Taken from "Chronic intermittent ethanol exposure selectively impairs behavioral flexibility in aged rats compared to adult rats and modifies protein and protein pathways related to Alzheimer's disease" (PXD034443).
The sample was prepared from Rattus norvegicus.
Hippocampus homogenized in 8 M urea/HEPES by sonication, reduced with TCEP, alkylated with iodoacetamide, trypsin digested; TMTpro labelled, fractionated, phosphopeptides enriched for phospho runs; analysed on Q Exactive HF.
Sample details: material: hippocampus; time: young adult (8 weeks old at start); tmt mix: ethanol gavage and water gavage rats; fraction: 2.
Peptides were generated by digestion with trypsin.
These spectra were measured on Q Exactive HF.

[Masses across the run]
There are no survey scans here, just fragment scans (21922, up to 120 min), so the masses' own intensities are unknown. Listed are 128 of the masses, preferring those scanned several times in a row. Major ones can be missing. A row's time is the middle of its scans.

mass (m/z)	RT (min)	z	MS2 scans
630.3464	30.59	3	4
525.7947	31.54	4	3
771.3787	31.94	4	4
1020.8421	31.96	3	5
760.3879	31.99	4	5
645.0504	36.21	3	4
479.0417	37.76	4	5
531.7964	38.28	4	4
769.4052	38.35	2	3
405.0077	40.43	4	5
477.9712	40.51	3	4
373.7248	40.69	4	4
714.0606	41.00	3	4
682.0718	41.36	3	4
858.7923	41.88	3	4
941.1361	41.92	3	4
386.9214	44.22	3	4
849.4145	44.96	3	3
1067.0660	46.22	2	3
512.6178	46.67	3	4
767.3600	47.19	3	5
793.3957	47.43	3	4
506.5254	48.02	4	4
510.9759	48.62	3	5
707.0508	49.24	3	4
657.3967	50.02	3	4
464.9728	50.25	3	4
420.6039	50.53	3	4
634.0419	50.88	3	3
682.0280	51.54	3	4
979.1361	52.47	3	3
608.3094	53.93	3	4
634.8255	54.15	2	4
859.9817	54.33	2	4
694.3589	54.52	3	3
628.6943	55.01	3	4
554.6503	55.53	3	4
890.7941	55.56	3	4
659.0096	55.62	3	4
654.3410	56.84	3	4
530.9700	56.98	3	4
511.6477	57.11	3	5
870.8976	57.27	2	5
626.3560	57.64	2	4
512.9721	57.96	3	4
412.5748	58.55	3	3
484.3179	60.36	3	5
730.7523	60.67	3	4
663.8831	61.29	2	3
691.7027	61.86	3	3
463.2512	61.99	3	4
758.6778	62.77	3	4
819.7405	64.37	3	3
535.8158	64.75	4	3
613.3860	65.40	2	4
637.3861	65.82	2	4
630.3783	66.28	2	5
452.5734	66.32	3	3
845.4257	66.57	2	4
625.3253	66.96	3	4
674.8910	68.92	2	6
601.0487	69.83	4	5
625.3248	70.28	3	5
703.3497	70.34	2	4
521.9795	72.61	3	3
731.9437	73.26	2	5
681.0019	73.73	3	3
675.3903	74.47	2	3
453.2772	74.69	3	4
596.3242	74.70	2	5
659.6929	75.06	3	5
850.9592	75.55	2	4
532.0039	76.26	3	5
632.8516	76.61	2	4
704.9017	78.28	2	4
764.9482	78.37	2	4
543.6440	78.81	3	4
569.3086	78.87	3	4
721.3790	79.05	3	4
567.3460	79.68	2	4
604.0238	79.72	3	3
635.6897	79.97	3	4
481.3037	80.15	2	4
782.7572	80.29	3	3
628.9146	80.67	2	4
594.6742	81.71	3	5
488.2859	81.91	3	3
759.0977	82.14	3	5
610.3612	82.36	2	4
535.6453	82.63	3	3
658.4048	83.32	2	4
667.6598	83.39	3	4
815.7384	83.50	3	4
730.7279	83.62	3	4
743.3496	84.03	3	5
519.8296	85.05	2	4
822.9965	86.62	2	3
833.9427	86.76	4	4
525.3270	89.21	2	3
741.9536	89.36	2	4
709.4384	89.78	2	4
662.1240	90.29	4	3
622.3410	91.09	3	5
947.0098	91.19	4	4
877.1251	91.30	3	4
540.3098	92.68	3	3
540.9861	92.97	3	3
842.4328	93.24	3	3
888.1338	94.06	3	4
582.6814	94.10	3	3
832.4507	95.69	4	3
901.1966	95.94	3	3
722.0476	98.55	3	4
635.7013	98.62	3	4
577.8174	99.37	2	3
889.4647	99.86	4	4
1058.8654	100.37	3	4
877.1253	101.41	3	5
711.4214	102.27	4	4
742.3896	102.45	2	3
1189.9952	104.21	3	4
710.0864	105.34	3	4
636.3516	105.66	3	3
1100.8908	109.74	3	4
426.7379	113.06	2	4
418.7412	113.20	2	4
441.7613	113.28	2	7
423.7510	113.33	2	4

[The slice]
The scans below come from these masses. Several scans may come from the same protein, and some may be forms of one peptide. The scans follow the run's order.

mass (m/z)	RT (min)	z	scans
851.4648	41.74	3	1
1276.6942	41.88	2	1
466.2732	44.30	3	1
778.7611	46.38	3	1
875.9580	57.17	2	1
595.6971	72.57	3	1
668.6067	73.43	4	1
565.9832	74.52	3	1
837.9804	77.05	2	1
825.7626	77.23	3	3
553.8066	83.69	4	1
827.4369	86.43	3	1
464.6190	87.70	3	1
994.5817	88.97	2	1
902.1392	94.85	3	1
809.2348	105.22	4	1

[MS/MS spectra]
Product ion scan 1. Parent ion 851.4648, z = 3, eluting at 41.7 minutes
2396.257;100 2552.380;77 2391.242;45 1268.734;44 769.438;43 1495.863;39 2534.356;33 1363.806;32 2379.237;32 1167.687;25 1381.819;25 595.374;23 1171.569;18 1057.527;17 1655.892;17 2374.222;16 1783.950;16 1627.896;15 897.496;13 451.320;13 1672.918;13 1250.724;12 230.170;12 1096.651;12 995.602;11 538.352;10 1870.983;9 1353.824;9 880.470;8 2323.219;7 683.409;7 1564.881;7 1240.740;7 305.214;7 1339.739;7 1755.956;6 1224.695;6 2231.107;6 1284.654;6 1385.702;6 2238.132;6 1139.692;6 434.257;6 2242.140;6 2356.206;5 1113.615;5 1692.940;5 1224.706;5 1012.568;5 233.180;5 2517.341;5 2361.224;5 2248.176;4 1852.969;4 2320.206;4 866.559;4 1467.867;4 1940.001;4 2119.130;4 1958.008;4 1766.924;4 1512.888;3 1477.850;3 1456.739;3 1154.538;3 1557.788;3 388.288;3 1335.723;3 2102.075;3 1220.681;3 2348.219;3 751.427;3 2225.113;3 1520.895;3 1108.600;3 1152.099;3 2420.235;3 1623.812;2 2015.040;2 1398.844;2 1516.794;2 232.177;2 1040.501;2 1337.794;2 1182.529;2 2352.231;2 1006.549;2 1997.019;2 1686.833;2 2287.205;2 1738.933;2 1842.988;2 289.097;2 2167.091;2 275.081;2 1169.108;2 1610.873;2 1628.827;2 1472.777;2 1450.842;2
Peaks accounted for: 451.320 y1 +K(tmtpro), 538.352 y2 +S, 595.374 y3 +G, 769.438 y5 +SS, 897.496 y6 +Q, 1057.527 y7 +C(cam), 1171.569 y8 +N, 1284.654 y9 +L, 1385.702 y10 +T, 1456.739 y11 +A, 1557.788 y12 +T, 1686.833 y13 +E, 2119.130 y14 +K(tmtpro), 434.257 b1 +(tmtpro)-E, 866.559 b2 +K(tmtpro), 995.602 b3 +E, 1096.651 b4 +T, 1167.687 b5 +A, 1268.734 b6 +T, 1381.819 b7 +L, 1495.863 b8 +N, 1655.892 b9 +C(cam), 1783.950 b10 +Q, 1870.983 b11 +S, 1958.008 b12 +S, 2015.040 b13 +G, 2102.075 b14 +S, 751.427 y5-18, 880.470 y6-17, 1040.501 y7-17, 1154.538 y8-17, 1250.724 b6-18, 1363.806 b7-18, 1477.850 b8-18, 1766.924 b10-17, 1852.969 b11-18, 1940.001 b12-18, 1997.019 b13-18, 1139.692 a5, 1240.740 a6, 1353.824 a7, 1467.867 a8, 1627.896 a9, 1755.956 a10, 1842.988 a11, 2552.380 precursor, 275.081 int(NC(cam)), 289.097 int(C(cam)Q), 305.214 intact tag
Suggested sequence: (tmtpro)-EK(tmtpro)ETATLNC(cam)QSSGSK(tmtpro), very high

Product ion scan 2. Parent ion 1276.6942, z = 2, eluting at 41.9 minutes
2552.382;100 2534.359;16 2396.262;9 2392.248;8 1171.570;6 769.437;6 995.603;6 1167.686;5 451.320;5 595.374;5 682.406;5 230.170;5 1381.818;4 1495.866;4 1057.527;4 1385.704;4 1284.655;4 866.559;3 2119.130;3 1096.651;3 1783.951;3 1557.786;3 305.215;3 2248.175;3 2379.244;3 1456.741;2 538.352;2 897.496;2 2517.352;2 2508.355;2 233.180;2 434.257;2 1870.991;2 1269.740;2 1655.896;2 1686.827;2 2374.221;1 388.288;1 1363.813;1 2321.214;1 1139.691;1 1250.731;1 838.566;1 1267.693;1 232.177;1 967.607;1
The same neutral mass as scan 1, in a different charge state and at about the same time. The peaks in common include that scan's y7, y8, y9, y10, y11, y12, y13 and y14.
Peaks accounted for: 451.320 y1 +K(tmtpro), 538.352 y2 +S, 595.374 y3 +G, 682.406 y4 +S, 769.437 y5 +S, 897.496 y6 +Q, 1057.527 y7 +C(cam), 1171.570 y8 +N, 1284.655 y9 +L, 1385.704 y10 +T, 1456.741 y11 +A, 1557.786 y12 +T, 1686.827 y13 +E, 2119.130 y14 +K(tmtpro), 434.257 b1 +(tmtpro)-E, 866.559 b2 +K(tmtpro), 995.603 b3 +E, 1096.651 b4 +T, 1167.686 b5 +A, 1381.818 b7 +TL, 1495.866 b8 +N, 1655.896 b9 +C(cam), 1783.951 b10 +Q, 1870.991 b11 +S, 1250.731 b6-18, 1363.813 b7-18, 838.566 a2, 967.607 a3, 1139.691 a5, 1267.693 precursor-18(2+), 2552.382 precursor, 305.215 intact tag
Suggested sequence: (tmtpro)-EK(tmtpro)ETATLNC(cam)QSSGSK(tmtpro), very high

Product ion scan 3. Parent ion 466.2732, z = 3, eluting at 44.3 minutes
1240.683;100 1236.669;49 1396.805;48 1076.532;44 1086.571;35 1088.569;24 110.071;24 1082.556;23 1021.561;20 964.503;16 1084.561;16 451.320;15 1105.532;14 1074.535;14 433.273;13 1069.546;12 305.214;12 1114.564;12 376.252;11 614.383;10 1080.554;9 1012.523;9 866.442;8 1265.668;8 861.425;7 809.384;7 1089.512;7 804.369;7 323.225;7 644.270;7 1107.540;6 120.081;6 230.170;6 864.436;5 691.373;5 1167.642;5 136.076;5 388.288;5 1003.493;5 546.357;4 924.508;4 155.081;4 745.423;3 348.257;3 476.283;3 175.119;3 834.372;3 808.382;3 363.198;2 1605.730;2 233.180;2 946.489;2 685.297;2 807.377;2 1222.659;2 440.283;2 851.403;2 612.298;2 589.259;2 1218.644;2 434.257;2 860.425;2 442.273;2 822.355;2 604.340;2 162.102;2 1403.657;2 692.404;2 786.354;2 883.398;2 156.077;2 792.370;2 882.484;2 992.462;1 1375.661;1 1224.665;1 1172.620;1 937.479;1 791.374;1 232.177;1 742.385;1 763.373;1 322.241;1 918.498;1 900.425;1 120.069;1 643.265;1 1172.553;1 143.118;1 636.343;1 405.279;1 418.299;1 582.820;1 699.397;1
Peaks accounted for: none
Suggested sequence: no confident match

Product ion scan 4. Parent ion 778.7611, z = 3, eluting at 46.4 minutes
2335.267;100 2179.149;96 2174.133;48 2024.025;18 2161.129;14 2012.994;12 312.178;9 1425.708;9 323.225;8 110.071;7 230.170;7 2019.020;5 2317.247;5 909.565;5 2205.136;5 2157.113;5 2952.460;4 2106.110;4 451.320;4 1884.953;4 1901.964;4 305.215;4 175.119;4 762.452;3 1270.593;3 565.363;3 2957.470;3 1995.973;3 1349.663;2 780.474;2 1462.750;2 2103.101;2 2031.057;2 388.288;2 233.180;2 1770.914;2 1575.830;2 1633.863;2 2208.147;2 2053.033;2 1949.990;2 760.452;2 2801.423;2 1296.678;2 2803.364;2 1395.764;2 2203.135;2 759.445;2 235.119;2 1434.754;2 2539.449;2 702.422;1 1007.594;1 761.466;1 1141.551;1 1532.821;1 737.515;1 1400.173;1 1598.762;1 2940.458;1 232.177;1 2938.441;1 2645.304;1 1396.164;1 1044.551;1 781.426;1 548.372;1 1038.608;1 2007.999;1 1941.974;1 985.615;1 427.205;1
Peaks accounted for: 451.320 y1 +K(tmtpro), 565.363 y2 +N, 702.422 y3 +H, 759.445 y4 +G, 985.615 y6 +LL, 1296.678 y8 +C(cam)E(na), 1425.708 y9 +E, 737.515 b1 +(tmtpro)-K(tmtpro), 909.565 b3 +GD, 1038.608 b4 +E, 1349.663 b6 +C(cam)E(na), 1462.750 b7 +L, 1575.830 b8 +L, 1434.754 a7, 110.071 H immonium, 305.215 intact tag
Suggested sequence: (tmtpro)-K(tmtpro)GDEC(cam)ELLGHNK(tmtpro) with a sodium ion in place of a proton (+21.982 Da) (unlocalised), low

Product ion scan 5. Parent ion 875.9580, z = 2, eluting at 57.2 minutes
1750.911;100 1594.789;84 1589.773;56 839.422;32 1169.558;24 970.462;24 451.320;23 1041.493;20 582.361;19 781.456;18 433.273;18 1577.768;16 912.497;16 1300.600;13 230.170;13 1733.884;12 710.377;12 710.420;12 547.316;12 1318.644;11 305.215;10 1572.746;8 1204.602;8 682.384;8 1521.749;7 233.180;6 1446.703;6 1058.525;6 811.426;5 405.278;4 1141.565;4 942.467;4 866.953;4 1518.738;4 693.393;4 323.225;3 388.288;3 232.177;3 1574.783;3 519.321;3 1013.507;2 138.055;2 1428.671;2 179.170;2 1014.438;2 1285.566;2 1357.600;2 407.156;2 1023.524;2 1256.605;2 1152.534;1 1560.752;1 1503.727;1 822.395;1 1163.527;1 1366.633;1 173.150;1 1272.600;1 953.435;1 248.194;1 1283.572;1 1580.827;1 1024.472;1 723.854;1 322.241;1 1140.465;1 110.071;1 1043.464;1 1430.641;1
Peaks accounted for: 451.320 y1 +K(tmtpro), 582.361 y2 +M, 710.420 y3 +Q, 781.456 y4 +A, 912.497 y5 +M, 1204.602 y7 +YE, 1318.644 y8 +N, 433.273 b1 +(tmtpro)-Q, 547.316 b2 +N, 710.377 b3 +Y, 839.422 b4 +E, 970.462 b5 +M, 1041.493 b6 +A, 1169.558 b7 +Q, 1300.600 b8 +M, 693.393 y3-17, 1023.524 y6-18, 822.395 b4-17, 953.435 b5-17, 1024.472 b6-17, 1152.534 b7-17, 1283.572 b8-17, 405.278 a1, 519.321 a2, 682.384 a3, 811.426 a4, 942.467 a5, 1013.507 a6, 1141.565 a7, 1272.600 a8, 866.953 precursor-18(2+), 1750.911 precursor, 407.156 int(NYE), 305.215 intact tag
Suggested sequence: (tmtpro)-QNYEMAQMK(tmtpro), very high

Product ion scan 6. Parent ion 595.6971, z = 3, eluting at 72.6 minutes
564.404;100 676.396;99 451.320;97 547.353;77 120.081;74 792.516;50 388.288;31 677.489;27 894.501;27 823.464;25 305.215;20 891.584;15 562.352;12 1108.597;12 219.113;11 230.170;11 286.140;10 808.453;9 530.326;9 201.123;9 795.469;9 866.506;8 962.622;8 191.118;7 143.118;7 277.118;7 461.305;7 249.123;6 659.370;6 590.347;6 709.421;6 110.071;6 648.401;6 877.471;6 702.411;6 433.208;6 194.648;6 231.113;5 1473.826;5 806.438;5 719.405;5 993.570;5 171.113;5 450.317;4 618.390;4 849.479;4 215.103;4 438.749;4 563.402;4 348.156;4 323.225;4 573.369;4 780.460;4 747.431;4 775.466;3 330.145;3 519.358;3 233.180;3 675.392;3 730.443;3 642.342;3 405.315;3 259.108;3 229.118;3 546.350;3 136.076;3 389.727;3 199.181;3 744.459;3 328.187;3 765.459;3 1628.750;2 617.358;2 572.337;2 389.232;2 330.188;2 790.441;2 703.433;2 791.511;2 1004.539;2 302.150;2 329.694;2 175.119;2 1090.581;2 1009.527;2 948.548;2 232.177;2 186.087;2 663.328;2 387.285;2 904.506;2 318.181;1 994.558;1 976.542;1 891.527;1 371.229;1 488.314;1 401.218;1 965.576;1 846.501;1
Peaks accounted for: 451.320 y1 +K(tmtpro), 564.404 y2 +I, 677.489 y3 +I, 792.516 y4 +D, 891.584 y5 +V, 962.622 y6 +A, 547.353 b2 +NK(tmtpro), 676.396 b3 +E, 823.464 b4 +F, 894.501 b5 +A, 993.570 b6 +V, 1108.597 b7 +D, 530.326 b2-17, 659.370 b3-17, 329.694 b3-18(2+), 330.188 b3-17(2+), 806.438 b4-17, 877.471 b5-17, 438.749 b5-18(2+), 976.542 b6-17, 1090.581 b7-18, 519.358 a2, 648.401 a3, 795.469 a4, 866.506 a5, 965.576 a6, 143.118 int(AV-28), 171.113 int(AV), 191.118 int(FA-28), 201.123 int(DI-28), 215.103 int(VD), 219.113 int(FA), 229.118 int(DI), 249.123 int(EF-28), 259.108 int(EF-18), 277.118 int(EF), 286.140 int(AVD), 318.181 int(FAV), 328.187 int(VDI), 330.145 int(EFA-18), 348.156 int(EFA), 433.208 int(FAVD), 562.352 int(K(tmtpro)E), 709.421 int(K(tmtpro)EF), 780.460 int(K(tmtpro)EFA), 120.081 F immonium, 305.215 intact tag
Suggested sequence: NK(tmtpro)EFAVDIIK(tmtpro), very high

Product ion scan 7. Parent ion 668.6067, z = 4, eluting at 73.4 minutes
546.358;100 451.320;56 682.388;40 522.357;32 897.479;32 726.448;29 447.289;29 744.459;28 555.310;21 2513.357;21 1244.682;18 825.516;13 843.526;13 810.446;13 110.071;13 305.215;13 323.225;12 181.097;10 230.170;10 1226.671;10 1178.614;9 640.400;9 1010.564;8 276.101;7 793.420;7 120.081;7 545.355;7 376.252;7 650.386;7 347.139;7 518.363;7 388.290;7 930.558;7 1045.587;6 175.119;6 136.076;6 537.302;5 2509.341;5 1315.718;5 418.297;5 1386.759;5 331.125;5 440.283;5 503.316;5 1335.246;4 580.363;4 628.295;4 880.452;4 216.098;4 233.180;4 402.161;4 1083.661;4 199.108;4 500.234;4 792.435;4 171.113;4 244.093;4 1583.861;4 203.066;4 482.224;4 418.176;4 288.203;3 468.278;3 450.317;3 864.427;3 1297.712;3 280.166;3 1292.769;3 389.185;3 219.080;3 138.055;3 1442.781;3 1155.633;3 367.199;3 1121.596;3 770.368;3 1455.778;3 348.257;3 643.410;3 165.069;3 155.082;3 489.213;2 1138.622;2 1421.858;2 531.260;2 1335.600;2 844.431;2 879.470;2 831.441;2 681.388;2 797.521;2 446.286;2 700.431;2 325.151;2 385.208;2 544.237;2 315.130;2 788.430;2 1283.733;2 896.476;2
Peaks accounted for: 451.320 y1 +K(tmtpro), 522.357 y2 +A, 682.388 y3 +C(cam), 810.446 y4 +Q, 897.479 y5 +S, 1010.564 y6 +L, 1138.622 y7 +Q, 376.252 b1 +(tmtpro)-A, 447.289 b2 +A, 546.358 b3 +V, 643.410 b4 +P, 744.459 b5 +T, 843.526 b6 +V, 930.558 b7 +S, 1045.587 b8 +D, 1244.682 b10 +QA, 1315.718 b11 +A, 1386.759 b12 +A, 792.435 y4-18, 793.420 y4-17, 879.470 y5-18, 880.452 y5-17, 1121.596 y7-17, 726.448 b5-18, 825.516 b6-18, 1155.633 b9-18, 1226.671 b10-18, 1297.712 b11-18, 348.257 a1, 518.363 a3, 171.113 int(AV), 181.097 int(PT-18), 199.108 int(PT), 203.066 int(SD), 216.098 int(SQ), 219.080 int(AM(ox)), 244.093 int(DQ), 276.101 int(M(ox)Q), 315.130 int(DQA), 331.125 int(SDQ), 347.139 int(AM(ox)Q), 385.208 int(PTVS), 389.185 int(M(ox)QL), 402.161 int(SDQA), 418.176 int(AAM(ox)Q), 489.213 int(LSQC(cam)), 500.234 int(PTVSD), 628.295 int(PTVSDQ), 305.215 intact tag
Suggested sequence: (tmtpro)-AAVPTVSDQAAAM(ox)QLSQC(cam)AK(tmtpro), very high

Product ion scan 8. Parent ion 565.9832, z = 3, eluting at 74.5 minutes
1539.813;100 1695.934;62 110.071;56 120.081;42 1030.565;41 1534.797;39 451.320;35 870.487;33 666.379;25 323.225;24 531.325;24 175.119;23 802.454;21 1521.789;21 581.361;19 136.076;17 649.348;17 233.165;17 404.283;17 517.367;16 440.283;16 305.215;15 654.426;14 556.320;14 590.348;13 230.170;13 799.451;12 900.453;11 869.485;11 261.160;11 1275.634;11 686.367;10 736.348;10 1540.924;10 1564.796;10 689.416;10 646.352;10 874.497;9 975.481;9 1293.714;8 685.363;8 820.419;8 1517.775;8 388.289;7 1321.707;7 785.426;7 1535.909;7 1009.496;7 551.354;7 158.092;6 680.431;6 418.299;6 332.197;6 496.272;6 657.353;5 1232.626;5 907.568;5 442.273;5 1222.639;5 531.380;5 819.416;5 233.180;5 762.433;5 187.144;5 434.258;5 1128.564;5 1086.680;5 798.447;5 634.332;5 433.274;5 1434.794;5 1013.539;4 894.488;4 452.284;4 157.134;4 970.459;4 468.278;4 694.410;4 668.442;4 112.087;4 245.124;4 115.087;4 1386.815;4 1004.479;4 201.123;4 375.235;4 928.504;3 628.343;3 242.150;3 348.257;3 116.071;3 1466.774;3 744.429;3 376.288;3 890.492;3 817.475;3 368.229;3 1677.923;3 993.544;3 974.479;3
Peaks accounted for: 175.119 y1 +R, 375.235 y3 +LS, 531.325 y5 +GV, 646.352 y6 +D, 802.454 y7 +R, 1030.565 y9 +ID, 404.283 b1 +(tmtpro)-V, 551.354 b2 +F, 666.379 b3 +D, 894.488 b5 +ID, 1222.639 b8 +RDG, 1321.707 b9 +V, 1434.794 b10 +L, 158.092 y1-17, 245.124 y2-17, 628.343 y6-18, 785.426 y7-17, 900.453 y8-17, 1013.539 y9-17, 1128.564 y10-17, 1275.634 y11-17, 376.288 a1, 1293.714 a9, 1695.934 precursor, 112.087 R-17 immonium, 120.081 F immonium, 305.215 intact tag
Suggested sequence: (tmtpro)-VFDIDRDGVLSR, very high

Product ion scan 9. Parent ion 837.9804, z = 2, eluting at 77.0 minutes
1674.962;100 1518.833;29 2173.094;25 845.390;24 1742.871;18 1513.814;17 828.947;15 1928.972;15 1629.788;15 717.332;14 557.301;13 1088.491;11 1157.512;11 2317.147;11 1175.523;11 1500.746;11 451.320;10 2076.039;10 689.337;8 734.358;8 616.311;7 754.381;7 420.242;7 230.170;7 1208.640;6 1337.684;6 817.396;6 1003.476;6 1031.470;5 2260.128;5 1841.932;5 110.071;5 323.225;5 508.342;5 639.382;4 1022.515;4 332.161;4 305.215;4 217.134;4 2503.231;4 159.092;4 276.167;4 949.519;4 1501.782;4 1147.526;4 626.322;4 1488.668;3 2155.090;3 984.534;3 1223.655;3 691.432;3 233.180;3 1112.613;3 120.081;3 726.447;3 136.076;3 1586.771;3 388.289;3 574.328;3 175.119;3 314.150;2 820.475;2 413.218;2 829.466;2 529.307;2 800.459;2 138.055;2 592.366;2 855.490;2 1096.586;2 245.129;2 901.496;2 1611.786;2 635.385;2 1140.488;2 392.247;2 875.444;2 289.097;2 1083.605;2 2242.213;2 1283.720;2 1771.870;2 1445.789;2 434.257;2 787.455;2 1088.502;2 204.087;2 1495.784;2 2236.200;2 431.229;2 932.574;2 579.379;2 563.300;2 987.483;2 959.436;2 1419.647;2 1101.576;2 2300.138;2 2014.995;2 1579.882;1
Peaks accounted for: 451.320 y1 +K(tmtpro), 579.379 y2 +Q, 726.447 y3 +F, 855.490 y4 +E, 984.534 y5 +E, 1083.605 y6 +V, 1283.720 y8 +SL, 392.247 b1 +(tmtpro)-S, 592.366 b3 +SL, 691.432 b4 +V, 820.475 b5 +E, 949.519 b6 +E, 1096.586 b7 +F, 829.466 precursor-17(2+), 1674.962 precursor, 120.081 F immonium, 305.215 intact tag
Suggested sequence: (tmtpro)-SSLVEEFQK(tmtpro), high

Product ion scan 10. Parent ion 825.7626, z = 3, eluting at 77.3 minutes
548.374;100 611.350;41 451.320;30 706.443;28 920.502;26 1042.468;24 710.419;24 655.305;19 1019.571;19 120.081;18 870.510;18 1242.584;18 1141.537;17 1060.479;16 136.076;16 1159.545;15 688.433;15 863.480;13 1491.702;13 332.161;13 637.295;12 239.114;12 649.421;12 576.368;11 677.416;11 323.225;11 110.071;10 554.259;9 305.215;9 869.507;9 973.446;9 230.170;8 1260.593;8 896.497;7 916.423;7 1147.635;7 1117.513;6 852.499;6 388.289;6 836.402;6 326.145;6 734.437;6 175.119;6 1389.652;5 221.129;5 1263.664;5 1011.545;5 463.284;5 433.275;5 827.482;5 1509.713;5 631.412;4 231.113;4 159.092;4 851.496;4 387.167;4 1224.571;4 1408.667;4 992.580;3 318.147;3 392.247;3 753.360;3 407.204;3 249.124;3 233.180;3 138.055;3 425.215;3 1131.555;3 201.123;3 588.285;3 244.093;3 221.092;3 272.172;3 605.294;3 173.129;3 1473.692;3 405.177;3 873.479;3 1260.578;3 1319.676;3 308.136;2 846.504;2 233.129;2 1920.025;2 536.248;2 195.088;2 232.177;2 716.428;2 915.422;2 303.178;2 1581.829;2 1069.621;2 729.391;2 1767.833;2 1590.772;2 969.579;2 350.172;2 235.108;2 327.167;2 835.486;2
Peaks accounted for: none
Suggested sequence: no peptide assigned

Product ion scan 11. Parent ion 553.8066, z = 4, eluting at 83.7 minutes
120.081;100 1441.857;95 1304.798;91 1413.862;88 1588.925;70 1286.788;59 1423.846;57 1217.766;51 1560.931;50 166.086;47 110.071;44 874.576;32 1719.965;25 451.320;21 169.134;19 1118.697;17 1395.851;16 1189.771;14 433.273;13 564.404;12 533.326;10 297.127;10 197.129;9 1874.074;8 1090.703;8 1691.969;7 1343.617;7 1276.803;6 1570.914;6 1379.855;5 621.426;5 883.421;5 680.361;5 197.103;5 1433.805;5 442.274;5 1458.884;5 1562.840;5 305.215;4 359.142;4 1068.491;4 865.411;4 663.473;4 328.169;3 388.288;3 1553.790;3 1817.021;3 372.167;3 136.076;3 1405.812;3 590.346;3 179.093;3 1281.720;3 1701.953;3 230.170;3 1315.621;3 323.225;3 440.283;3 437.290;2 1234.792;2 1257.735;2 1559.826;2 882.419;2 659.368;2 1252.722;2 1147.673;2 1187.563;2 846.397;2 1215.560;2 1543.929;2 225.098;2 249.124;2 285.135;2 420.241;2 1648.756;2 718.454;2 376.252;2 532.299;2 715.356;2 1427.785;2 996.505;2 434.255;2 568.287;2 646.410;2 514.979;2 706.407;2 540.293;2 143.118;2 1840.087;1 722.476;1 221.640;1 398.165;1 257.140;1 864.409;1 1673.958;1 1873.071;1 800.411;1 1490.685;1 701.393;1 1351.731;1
Peaks accounted for: 166.086 y1 +F, 297.127 y2 +M, 442.274 b1 +(tmtpro)-H, 221.640 b1(2+), 874.576 b2 +K(tmtpro), 1118.697 b4 +PF, 1217.766 b5 +V, 1304.798 b6 +S, 1441.857 b7 +H, 1588.925 b8 +F, 1719.965 b9 +M, 1817.021 b10 +P, 1286.788 b6-18, 1423.846 b7-18, 1570.914 b8-18, 1701.953 b9-18, 1090.703 a4, 1189.771 a5, 1276.803 a6, 1413.862 a7, 1560.931 a8, 1691.969 a9, 169.134 int(PV-28), 197.103 int(SH-28), 197.129 int(PV), 225.098 int(SH), 257.140 int(HF-28), 285.135 int(HF), 328.169 int(MPV), 372.167 int(SHF), 568.287 int(PFVSH), 715.356 int(PFVSHF), 110.071 H immonium, 120.081 F immonium, 305.215 intact tag
Suggested sequence: (tmtpro)-HK(tmtpro)PFVSHFMPVMF, very high

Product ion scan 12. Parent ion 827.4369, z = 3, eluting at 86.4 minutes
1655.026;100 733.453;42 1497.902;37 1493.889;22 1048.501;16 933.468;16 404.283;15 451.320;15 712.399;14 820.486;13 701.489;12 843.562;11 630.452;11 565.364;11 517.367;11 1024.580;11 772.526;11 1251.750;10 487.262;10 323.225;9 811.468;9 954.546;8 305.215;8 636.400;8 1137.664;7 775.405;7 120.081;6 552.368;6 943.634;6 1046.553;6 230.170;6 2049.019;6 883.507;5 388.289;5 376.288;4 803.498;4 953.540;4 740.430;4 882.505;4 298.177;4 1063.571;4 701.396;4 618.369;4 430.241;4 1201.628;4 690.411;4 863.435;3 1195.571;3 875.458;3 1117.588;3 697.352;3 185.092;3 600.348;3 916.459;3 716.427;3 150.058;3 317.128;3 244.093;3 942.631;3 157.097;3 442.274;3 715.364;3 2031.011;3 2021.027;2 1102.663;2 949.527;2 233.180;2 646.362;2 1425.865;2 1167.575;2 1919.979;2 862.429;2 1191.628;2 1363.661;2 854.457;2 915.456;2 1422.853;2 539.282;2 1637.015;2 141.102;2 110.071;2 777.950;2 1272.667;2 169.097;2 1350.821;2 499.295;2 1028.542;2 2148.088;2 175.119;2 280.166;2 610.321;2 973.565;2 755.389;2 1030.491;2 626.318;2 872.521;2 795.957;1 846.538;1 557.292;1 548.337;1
Peaks accounted for: 451.320 y1 +K(tmtpro), 565.364 y2 +N, 636.400 y3 +A, 733.453 y4 +P, 820.486 y5 +S, 949.527 y6 +E, 1063.571 y7 +N, 1191.628 y9 +GA, 185.092 b2 +SP, 298.177 b3 +L, 557.292 b6 +SAT, 715.364 b8 +SA, 862.429 b9 +F, 933.468 b10 +A, 1046.553 b11 +I, 1117.588 b12 +A, 548.337 y2-17, 716.427 y4-17, 280.166 b3-18, 539.282 b6-18, 626.318 b7-18, 697.352 b8-18, 915.456 b10-18, 1028.542 b11-18, 157.097 a2, 120.081 F immonium, 305.215 intact tag
Suggested sequence: SPLSATSAFAIATAGANESPANK(tmtpro), very high

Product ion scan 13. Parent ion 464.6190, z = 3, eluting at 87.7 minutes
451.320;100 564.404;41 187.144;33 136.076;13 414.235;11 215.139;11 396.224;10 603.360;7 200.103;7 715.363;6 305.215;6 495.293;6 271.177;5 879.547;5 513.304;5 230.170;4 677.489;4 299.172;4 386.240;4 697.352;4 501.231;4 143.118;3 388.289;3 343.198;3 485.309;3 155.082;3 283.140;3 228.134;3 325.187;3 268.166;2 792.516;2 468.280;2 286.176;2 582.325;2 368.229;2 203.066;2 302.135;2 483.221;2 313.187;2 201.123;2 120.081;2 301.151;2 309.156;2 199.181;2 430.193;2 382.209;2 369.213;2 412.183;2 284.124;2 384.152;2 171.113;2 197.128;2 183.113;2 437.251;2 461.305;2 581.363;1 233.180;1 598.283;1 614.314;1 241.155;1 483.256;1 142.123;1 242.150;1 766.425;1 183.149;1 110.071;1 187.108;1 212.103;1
Peaks accounted for: 451.320 y1 +K(tmtpro), 564.404 y2 +L, 677.489 y3 +L, 792.516 y4 +D, 879.547 y5 +S, 215.139 b2 +TL, 286.176 b3 +A, 343.198 b4 +G, 414.235 b5 +A, 513.304 b6 +V, 715.363 b8 +SD, 197.128 b2-18, 268.166 b3-18, 325.187 b4-18, 396.224 b5-18, 495.293 b6-18, 582.325 b7-18, 697.352 b8-18, 187.144 a2, 386.240 a5, 485.309 a6, 143.118 int(AV-28), 171.113 int(AV), 187.108 int(VS), 200.103 int(AGA), 203.066 int(SD), 228.134 int(GAV), 242.150 int(LAG), 284.124 int(VSD-18), 299.172 int(AGAV), 302.135 int(VSD), 313.187 int(LAGA), 305.215 intact tag
Suggested sequence: TLAGAVSDLLK(tmtpro), very high

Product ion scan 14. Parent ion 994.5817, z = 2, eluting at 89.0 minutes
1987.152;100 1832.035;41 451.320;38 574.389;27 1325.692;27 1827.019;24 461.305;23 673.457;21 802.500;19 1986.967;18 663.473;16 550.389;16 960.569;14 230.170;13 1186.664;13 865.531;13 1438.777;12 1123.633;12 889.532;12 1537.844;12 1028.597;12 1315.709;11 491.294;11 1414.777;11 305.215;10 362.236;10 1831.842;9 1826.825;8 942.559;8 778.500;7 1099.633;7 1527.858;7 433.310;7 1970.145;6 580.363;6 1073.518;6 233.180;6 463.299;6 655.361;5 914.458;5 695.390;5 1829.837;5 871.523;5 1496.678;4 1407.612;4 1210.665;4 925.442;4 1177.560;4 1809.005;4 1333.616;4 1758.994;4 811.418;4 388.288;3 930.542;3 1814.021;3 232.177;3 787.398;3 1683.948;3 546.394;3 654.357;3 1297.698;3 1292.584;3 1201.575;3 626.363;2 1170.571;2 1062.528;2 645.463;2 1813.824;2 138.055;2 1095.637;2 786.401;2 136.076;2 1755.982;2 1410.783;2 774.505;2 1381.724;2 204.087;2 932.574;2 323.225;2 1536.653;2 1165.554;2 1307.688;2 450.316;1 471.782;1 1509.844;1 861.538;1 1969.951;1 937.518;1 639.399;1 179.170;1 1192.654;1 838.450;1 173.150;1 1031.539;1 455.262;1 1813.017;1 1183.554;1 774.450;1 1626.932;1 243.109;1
Peaks accounted for: 451.320 y1 +K(tmtpro), 550.389 y2 +V, 663.473 y3 +I, 778.500 y4 +D, 865.531 y5 +S, 1028.597 y6 +Y, 1099.633 y7 +A, 1186.664 y8 +S, 1315.709 y9 +E, 1414.777 y10 +V, 1527.858 y11 +I, 1626.932 y12 +V, 362.236 b1 +(tmtpro)-G, 461.305 b2 +V, 574.389 b3 +I, 673.457 b4 +V, 802.500 b5 +E, 889.532 b6 +S, 960.569 b7 +A, 1123.633 b8 +Y, 1210.665 b9 +S, 1325.692 b10 +D, 1438.777 b11 +I, 1537.844 b12 +V, 645.463 y3-18, 1297.698 y9-18, 1509.844 y11-18, 871.523 b6-18, 942.559 b7-18, 1192.654 b9-18, 1307.688 b10-18, 433.310 a2, 546.394 a3, 774.505 a5, 861.538 a6, 932.574 a7, 1095.637 a8, 1410.783 a11, 136.076 Y immonium, 305.215 intact tag
Suggested sequence: (tmtpro)-GVIVESAYSDIVK(tmtpro), very high

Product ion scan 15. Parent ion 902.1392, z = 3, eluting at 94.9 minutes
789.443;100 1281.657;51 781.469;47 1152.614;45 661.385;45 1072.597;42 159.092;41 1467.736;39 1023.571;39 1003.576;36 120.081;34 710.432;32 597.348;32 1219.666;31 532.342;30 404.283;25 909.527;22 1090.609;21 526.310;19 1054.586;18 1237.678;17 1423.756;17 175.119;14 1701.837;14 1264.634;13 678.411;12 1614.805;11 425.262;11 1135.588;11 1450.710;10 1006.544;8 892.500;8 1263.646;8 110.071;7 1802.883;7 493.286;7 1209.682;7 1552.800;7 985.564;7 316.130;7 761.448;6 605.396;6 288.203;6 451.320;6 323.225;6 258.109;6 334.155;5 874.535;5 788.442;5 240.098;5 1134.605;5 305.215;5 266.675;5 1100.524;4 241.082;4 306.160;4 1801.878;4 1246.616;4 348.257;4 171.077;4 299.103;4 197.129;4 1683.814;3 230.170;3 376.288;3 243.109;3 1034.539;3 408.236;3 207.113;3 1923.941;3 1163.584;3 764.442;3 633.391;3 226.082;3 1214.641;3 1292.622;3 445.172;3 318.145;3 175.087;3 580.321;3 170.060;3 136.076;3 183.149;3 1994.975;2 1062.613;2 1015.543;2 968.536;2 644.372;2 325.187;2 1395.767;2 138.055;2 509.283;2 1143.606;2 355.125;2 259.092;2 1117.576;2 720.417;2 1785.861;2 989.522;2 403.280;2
Peaks accounted for: 175.119 y1 +R, 288.203 y2 +I, 425.262 y3 +H, 526.310 y4 +T, 597.348 y5 +A, 710.432 y6 +L, 781.469 y7 +A, 909.527 y8 +Q, 1023.571 y9 +N, 1152.614 y10 +E, 1281.657 y11 +E, 1467.736 y12 +W, 1614.805 y13 +F, 1701.837 y14 +S, 1802.883 y15 +T, 404.283 b1 +(tmtpro)-V, 532.342 b2 +Q, 661.385 b3 +E, 789.443 b4 +Q, 1003.576 b6 +LT, 1090.609 b7 +S, 1237.678 b8 +F, 1423.756 b9 +W, 1552.800 b10 +E, 1923.941 b13 +ENQ, 1994.975 b14 +A, 408.236 y3-17, 509.283 y4-17, 580.321 y5-17, 764.442 y7-17, 892.500 y8-17, 1006.544 y9-17, 1134.605 y10-18, 1135.588 y10-17, 1263.646 y11-18, 1264.634 y11-17, 1450.710 y12-17, 1683.814 y14-18, 1785.861 y15-17, 985.564 b6-18, 1072.597 b7-18, 1219.666 b8-18, 376.288 a1, 633.391 a3, 761.448 a4, 1062.613 a7, 1209.682 a8, 1395.767 a9, 240.098 int(QE-18), 241.082 int(EE-18), 243.109 int(NQ), 258.109 int(QE), 259.092 int(EE), 306.160 int(FW-28), 316.130 int(WE), 334.155 int(FW), 445.172 int(WEE), 110.071 H immonium, 120.081 F immonium, 159.092 W immonium, 305.215 intact tag
Suggested sequence: (tmtpro)-VQEQLTSFWEENQALATHIR, very high

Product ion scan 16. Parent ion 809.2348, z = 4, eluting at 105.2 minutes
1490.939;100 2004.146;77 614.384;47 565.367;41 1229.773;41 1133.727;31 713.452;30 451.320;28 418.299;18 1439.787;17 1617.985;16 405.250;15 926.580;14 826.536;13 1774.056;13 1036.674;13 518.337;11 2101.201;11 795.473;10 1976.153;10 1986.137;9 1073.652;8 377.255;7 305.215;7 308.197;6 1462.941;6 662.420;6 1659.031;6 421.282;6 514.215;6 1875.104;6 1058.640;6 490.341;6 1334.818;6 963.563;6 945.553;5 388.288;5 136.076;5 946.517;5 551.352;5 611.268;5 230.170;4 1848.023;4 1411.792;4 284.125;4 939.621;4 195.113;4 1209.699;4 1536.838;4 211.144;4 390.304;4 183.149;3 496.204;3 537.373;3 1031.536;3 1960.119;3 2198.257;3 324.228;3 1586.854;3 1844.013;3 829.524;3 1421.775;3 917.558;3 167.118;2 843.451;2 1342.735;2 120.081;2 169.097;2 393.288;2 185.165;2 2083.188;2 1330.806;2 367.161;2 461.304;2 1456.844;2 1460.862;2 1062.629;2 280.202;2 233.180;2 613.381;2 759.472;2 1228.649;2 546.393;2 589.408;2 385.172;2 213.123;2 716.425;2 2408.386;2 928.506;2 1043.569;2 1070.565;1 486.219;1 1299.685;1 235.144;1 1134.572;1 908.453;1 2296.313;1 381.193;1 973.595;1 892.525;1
Peaks accounted for: 451.320 y1 +K(tmtpro), 614.384 y2 +Y, 713.452 y3 +V, 826.536 y4 +L, 939.621 y5 +L, 1036.674 y6 +P, 1133.727 y7 +P, 1460.862 y10 +TEP, 418.299 b1 +(tmtpro)-L, 565.367 b2 +F, 662.420 b3 +P, 759.472 b4 +P, 945.553 b5 +W, 1058.640 b6 +I, 1490.939 b7 +K(tmtpro), 1659.031 b9 +PA, 1774.056 b10 +D, 1875.104 b11 +T, 2004.146 b12 +E, 2101.201 b13 +P, 2198.257 b14 +P, 2408.386 b16 +PL, 1986.137 b12-18, 2083.188 b13-18, 390.304 a1, 537.373 a2, 917.558 a5, 1462.941 a7, 1976.153 a12, 167.118 int(PP-28), 169.097 int(PA), 183.149 int(PL-28), 195.113 int(PP), 211.144 int(PL), 284.125 int(PAD), 308.197 int(PPL), 324.228 int(PLL), 381.193 int(PPW), 385.172 int(PADT), 405.250 int(PPPL), 421.282 int(PPLL), 514.215 int(PADTE), 518.337 int(PPPLL), 546.393 int(IK(tmtpro)), 611.268 int(PADTEP), 716.425 int(K(tmtpro)PAD), 829.524 int(PWIK(tmtpro)), 926.580 int(PPWIK(tmtpro)), 120.081 F immonium, 136.076 Y immonium, 305.215 intact tag
Suggested sequence: (tmtpro)-LFPPWIK(tmtpro)PADTEPPPLLVYK(tmtpro), very high

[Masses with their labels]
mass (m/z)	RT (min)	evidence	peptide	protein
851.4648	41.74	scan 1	(tmtpro)-EK(tmtpro)ETATLNC(cam)QSSGSK(tmtpro)	Cadm3
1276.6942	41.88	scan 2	(tmtpro)-EK(tmtpro)ETATLNC(cam)QSSGSK(tmtpro)	Cadm3
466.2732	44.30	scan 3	unknown	-
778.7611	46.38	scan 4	(tmtpro)-K(tmtpro)GDEC(cam)ELLGHNK(tmtpro) with a sodium ion in place of a proton (+21.982 Da) (unlocalised) (only a guess)	Tufm, if the peptide is right
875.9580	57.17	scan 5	(tmtpro)-QNYEMAQMK(tmtpro)	Ppfia2
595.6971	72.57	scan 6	NK(tmtpro)EFAVDIIK(tmtpro)	Ppa1
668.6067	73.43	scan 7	(tmtpro)-AAVPTVSDQAAAM(ox)QLSQC(cam)AK(tmtpro)	Tln2
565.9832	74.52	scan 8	(tmtpro)-VFDIDRDGVLSR	Usp32
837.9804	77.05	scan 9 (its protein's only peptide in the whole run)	(tmtpro)-SSLVEEFQK(tmtpro)	Atp13a5 (rests on one peptide)
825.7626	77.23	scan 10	unknown	-
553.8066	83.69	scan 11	(tmtpro)-HK(tmtpro)PFVSHFMPVMF	Tufm
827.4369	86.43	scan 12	SPLSATSAFAIATAGANESPANK(tmtpro)	Rasgrf1
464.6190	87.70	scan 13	TLAGAVSDLLK(tmtpro)	Tln2
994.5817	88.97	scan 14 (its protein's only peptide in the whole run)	(tmtpro)-GVIVESAYSDIVK(tmtpro)	Ppp2r5a (rests on one peptide)
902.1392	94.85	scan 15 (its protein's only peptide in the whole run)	(tmtpro)-VQEQLTSFWEENQALATHIR	Lama5 (rests on one peptide)
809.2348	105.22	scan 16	(tmtpro)-LFPPWIK(tmtpro)PADTEPPPLLVYK(tmtpro)	Prpf8

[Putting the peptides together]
- Scans 7 and 13: 2 peptides of Talin 2 (Tln2, D3ZA84). These scans cover residues 619-629 and 1010-1029 of its 2559 residues.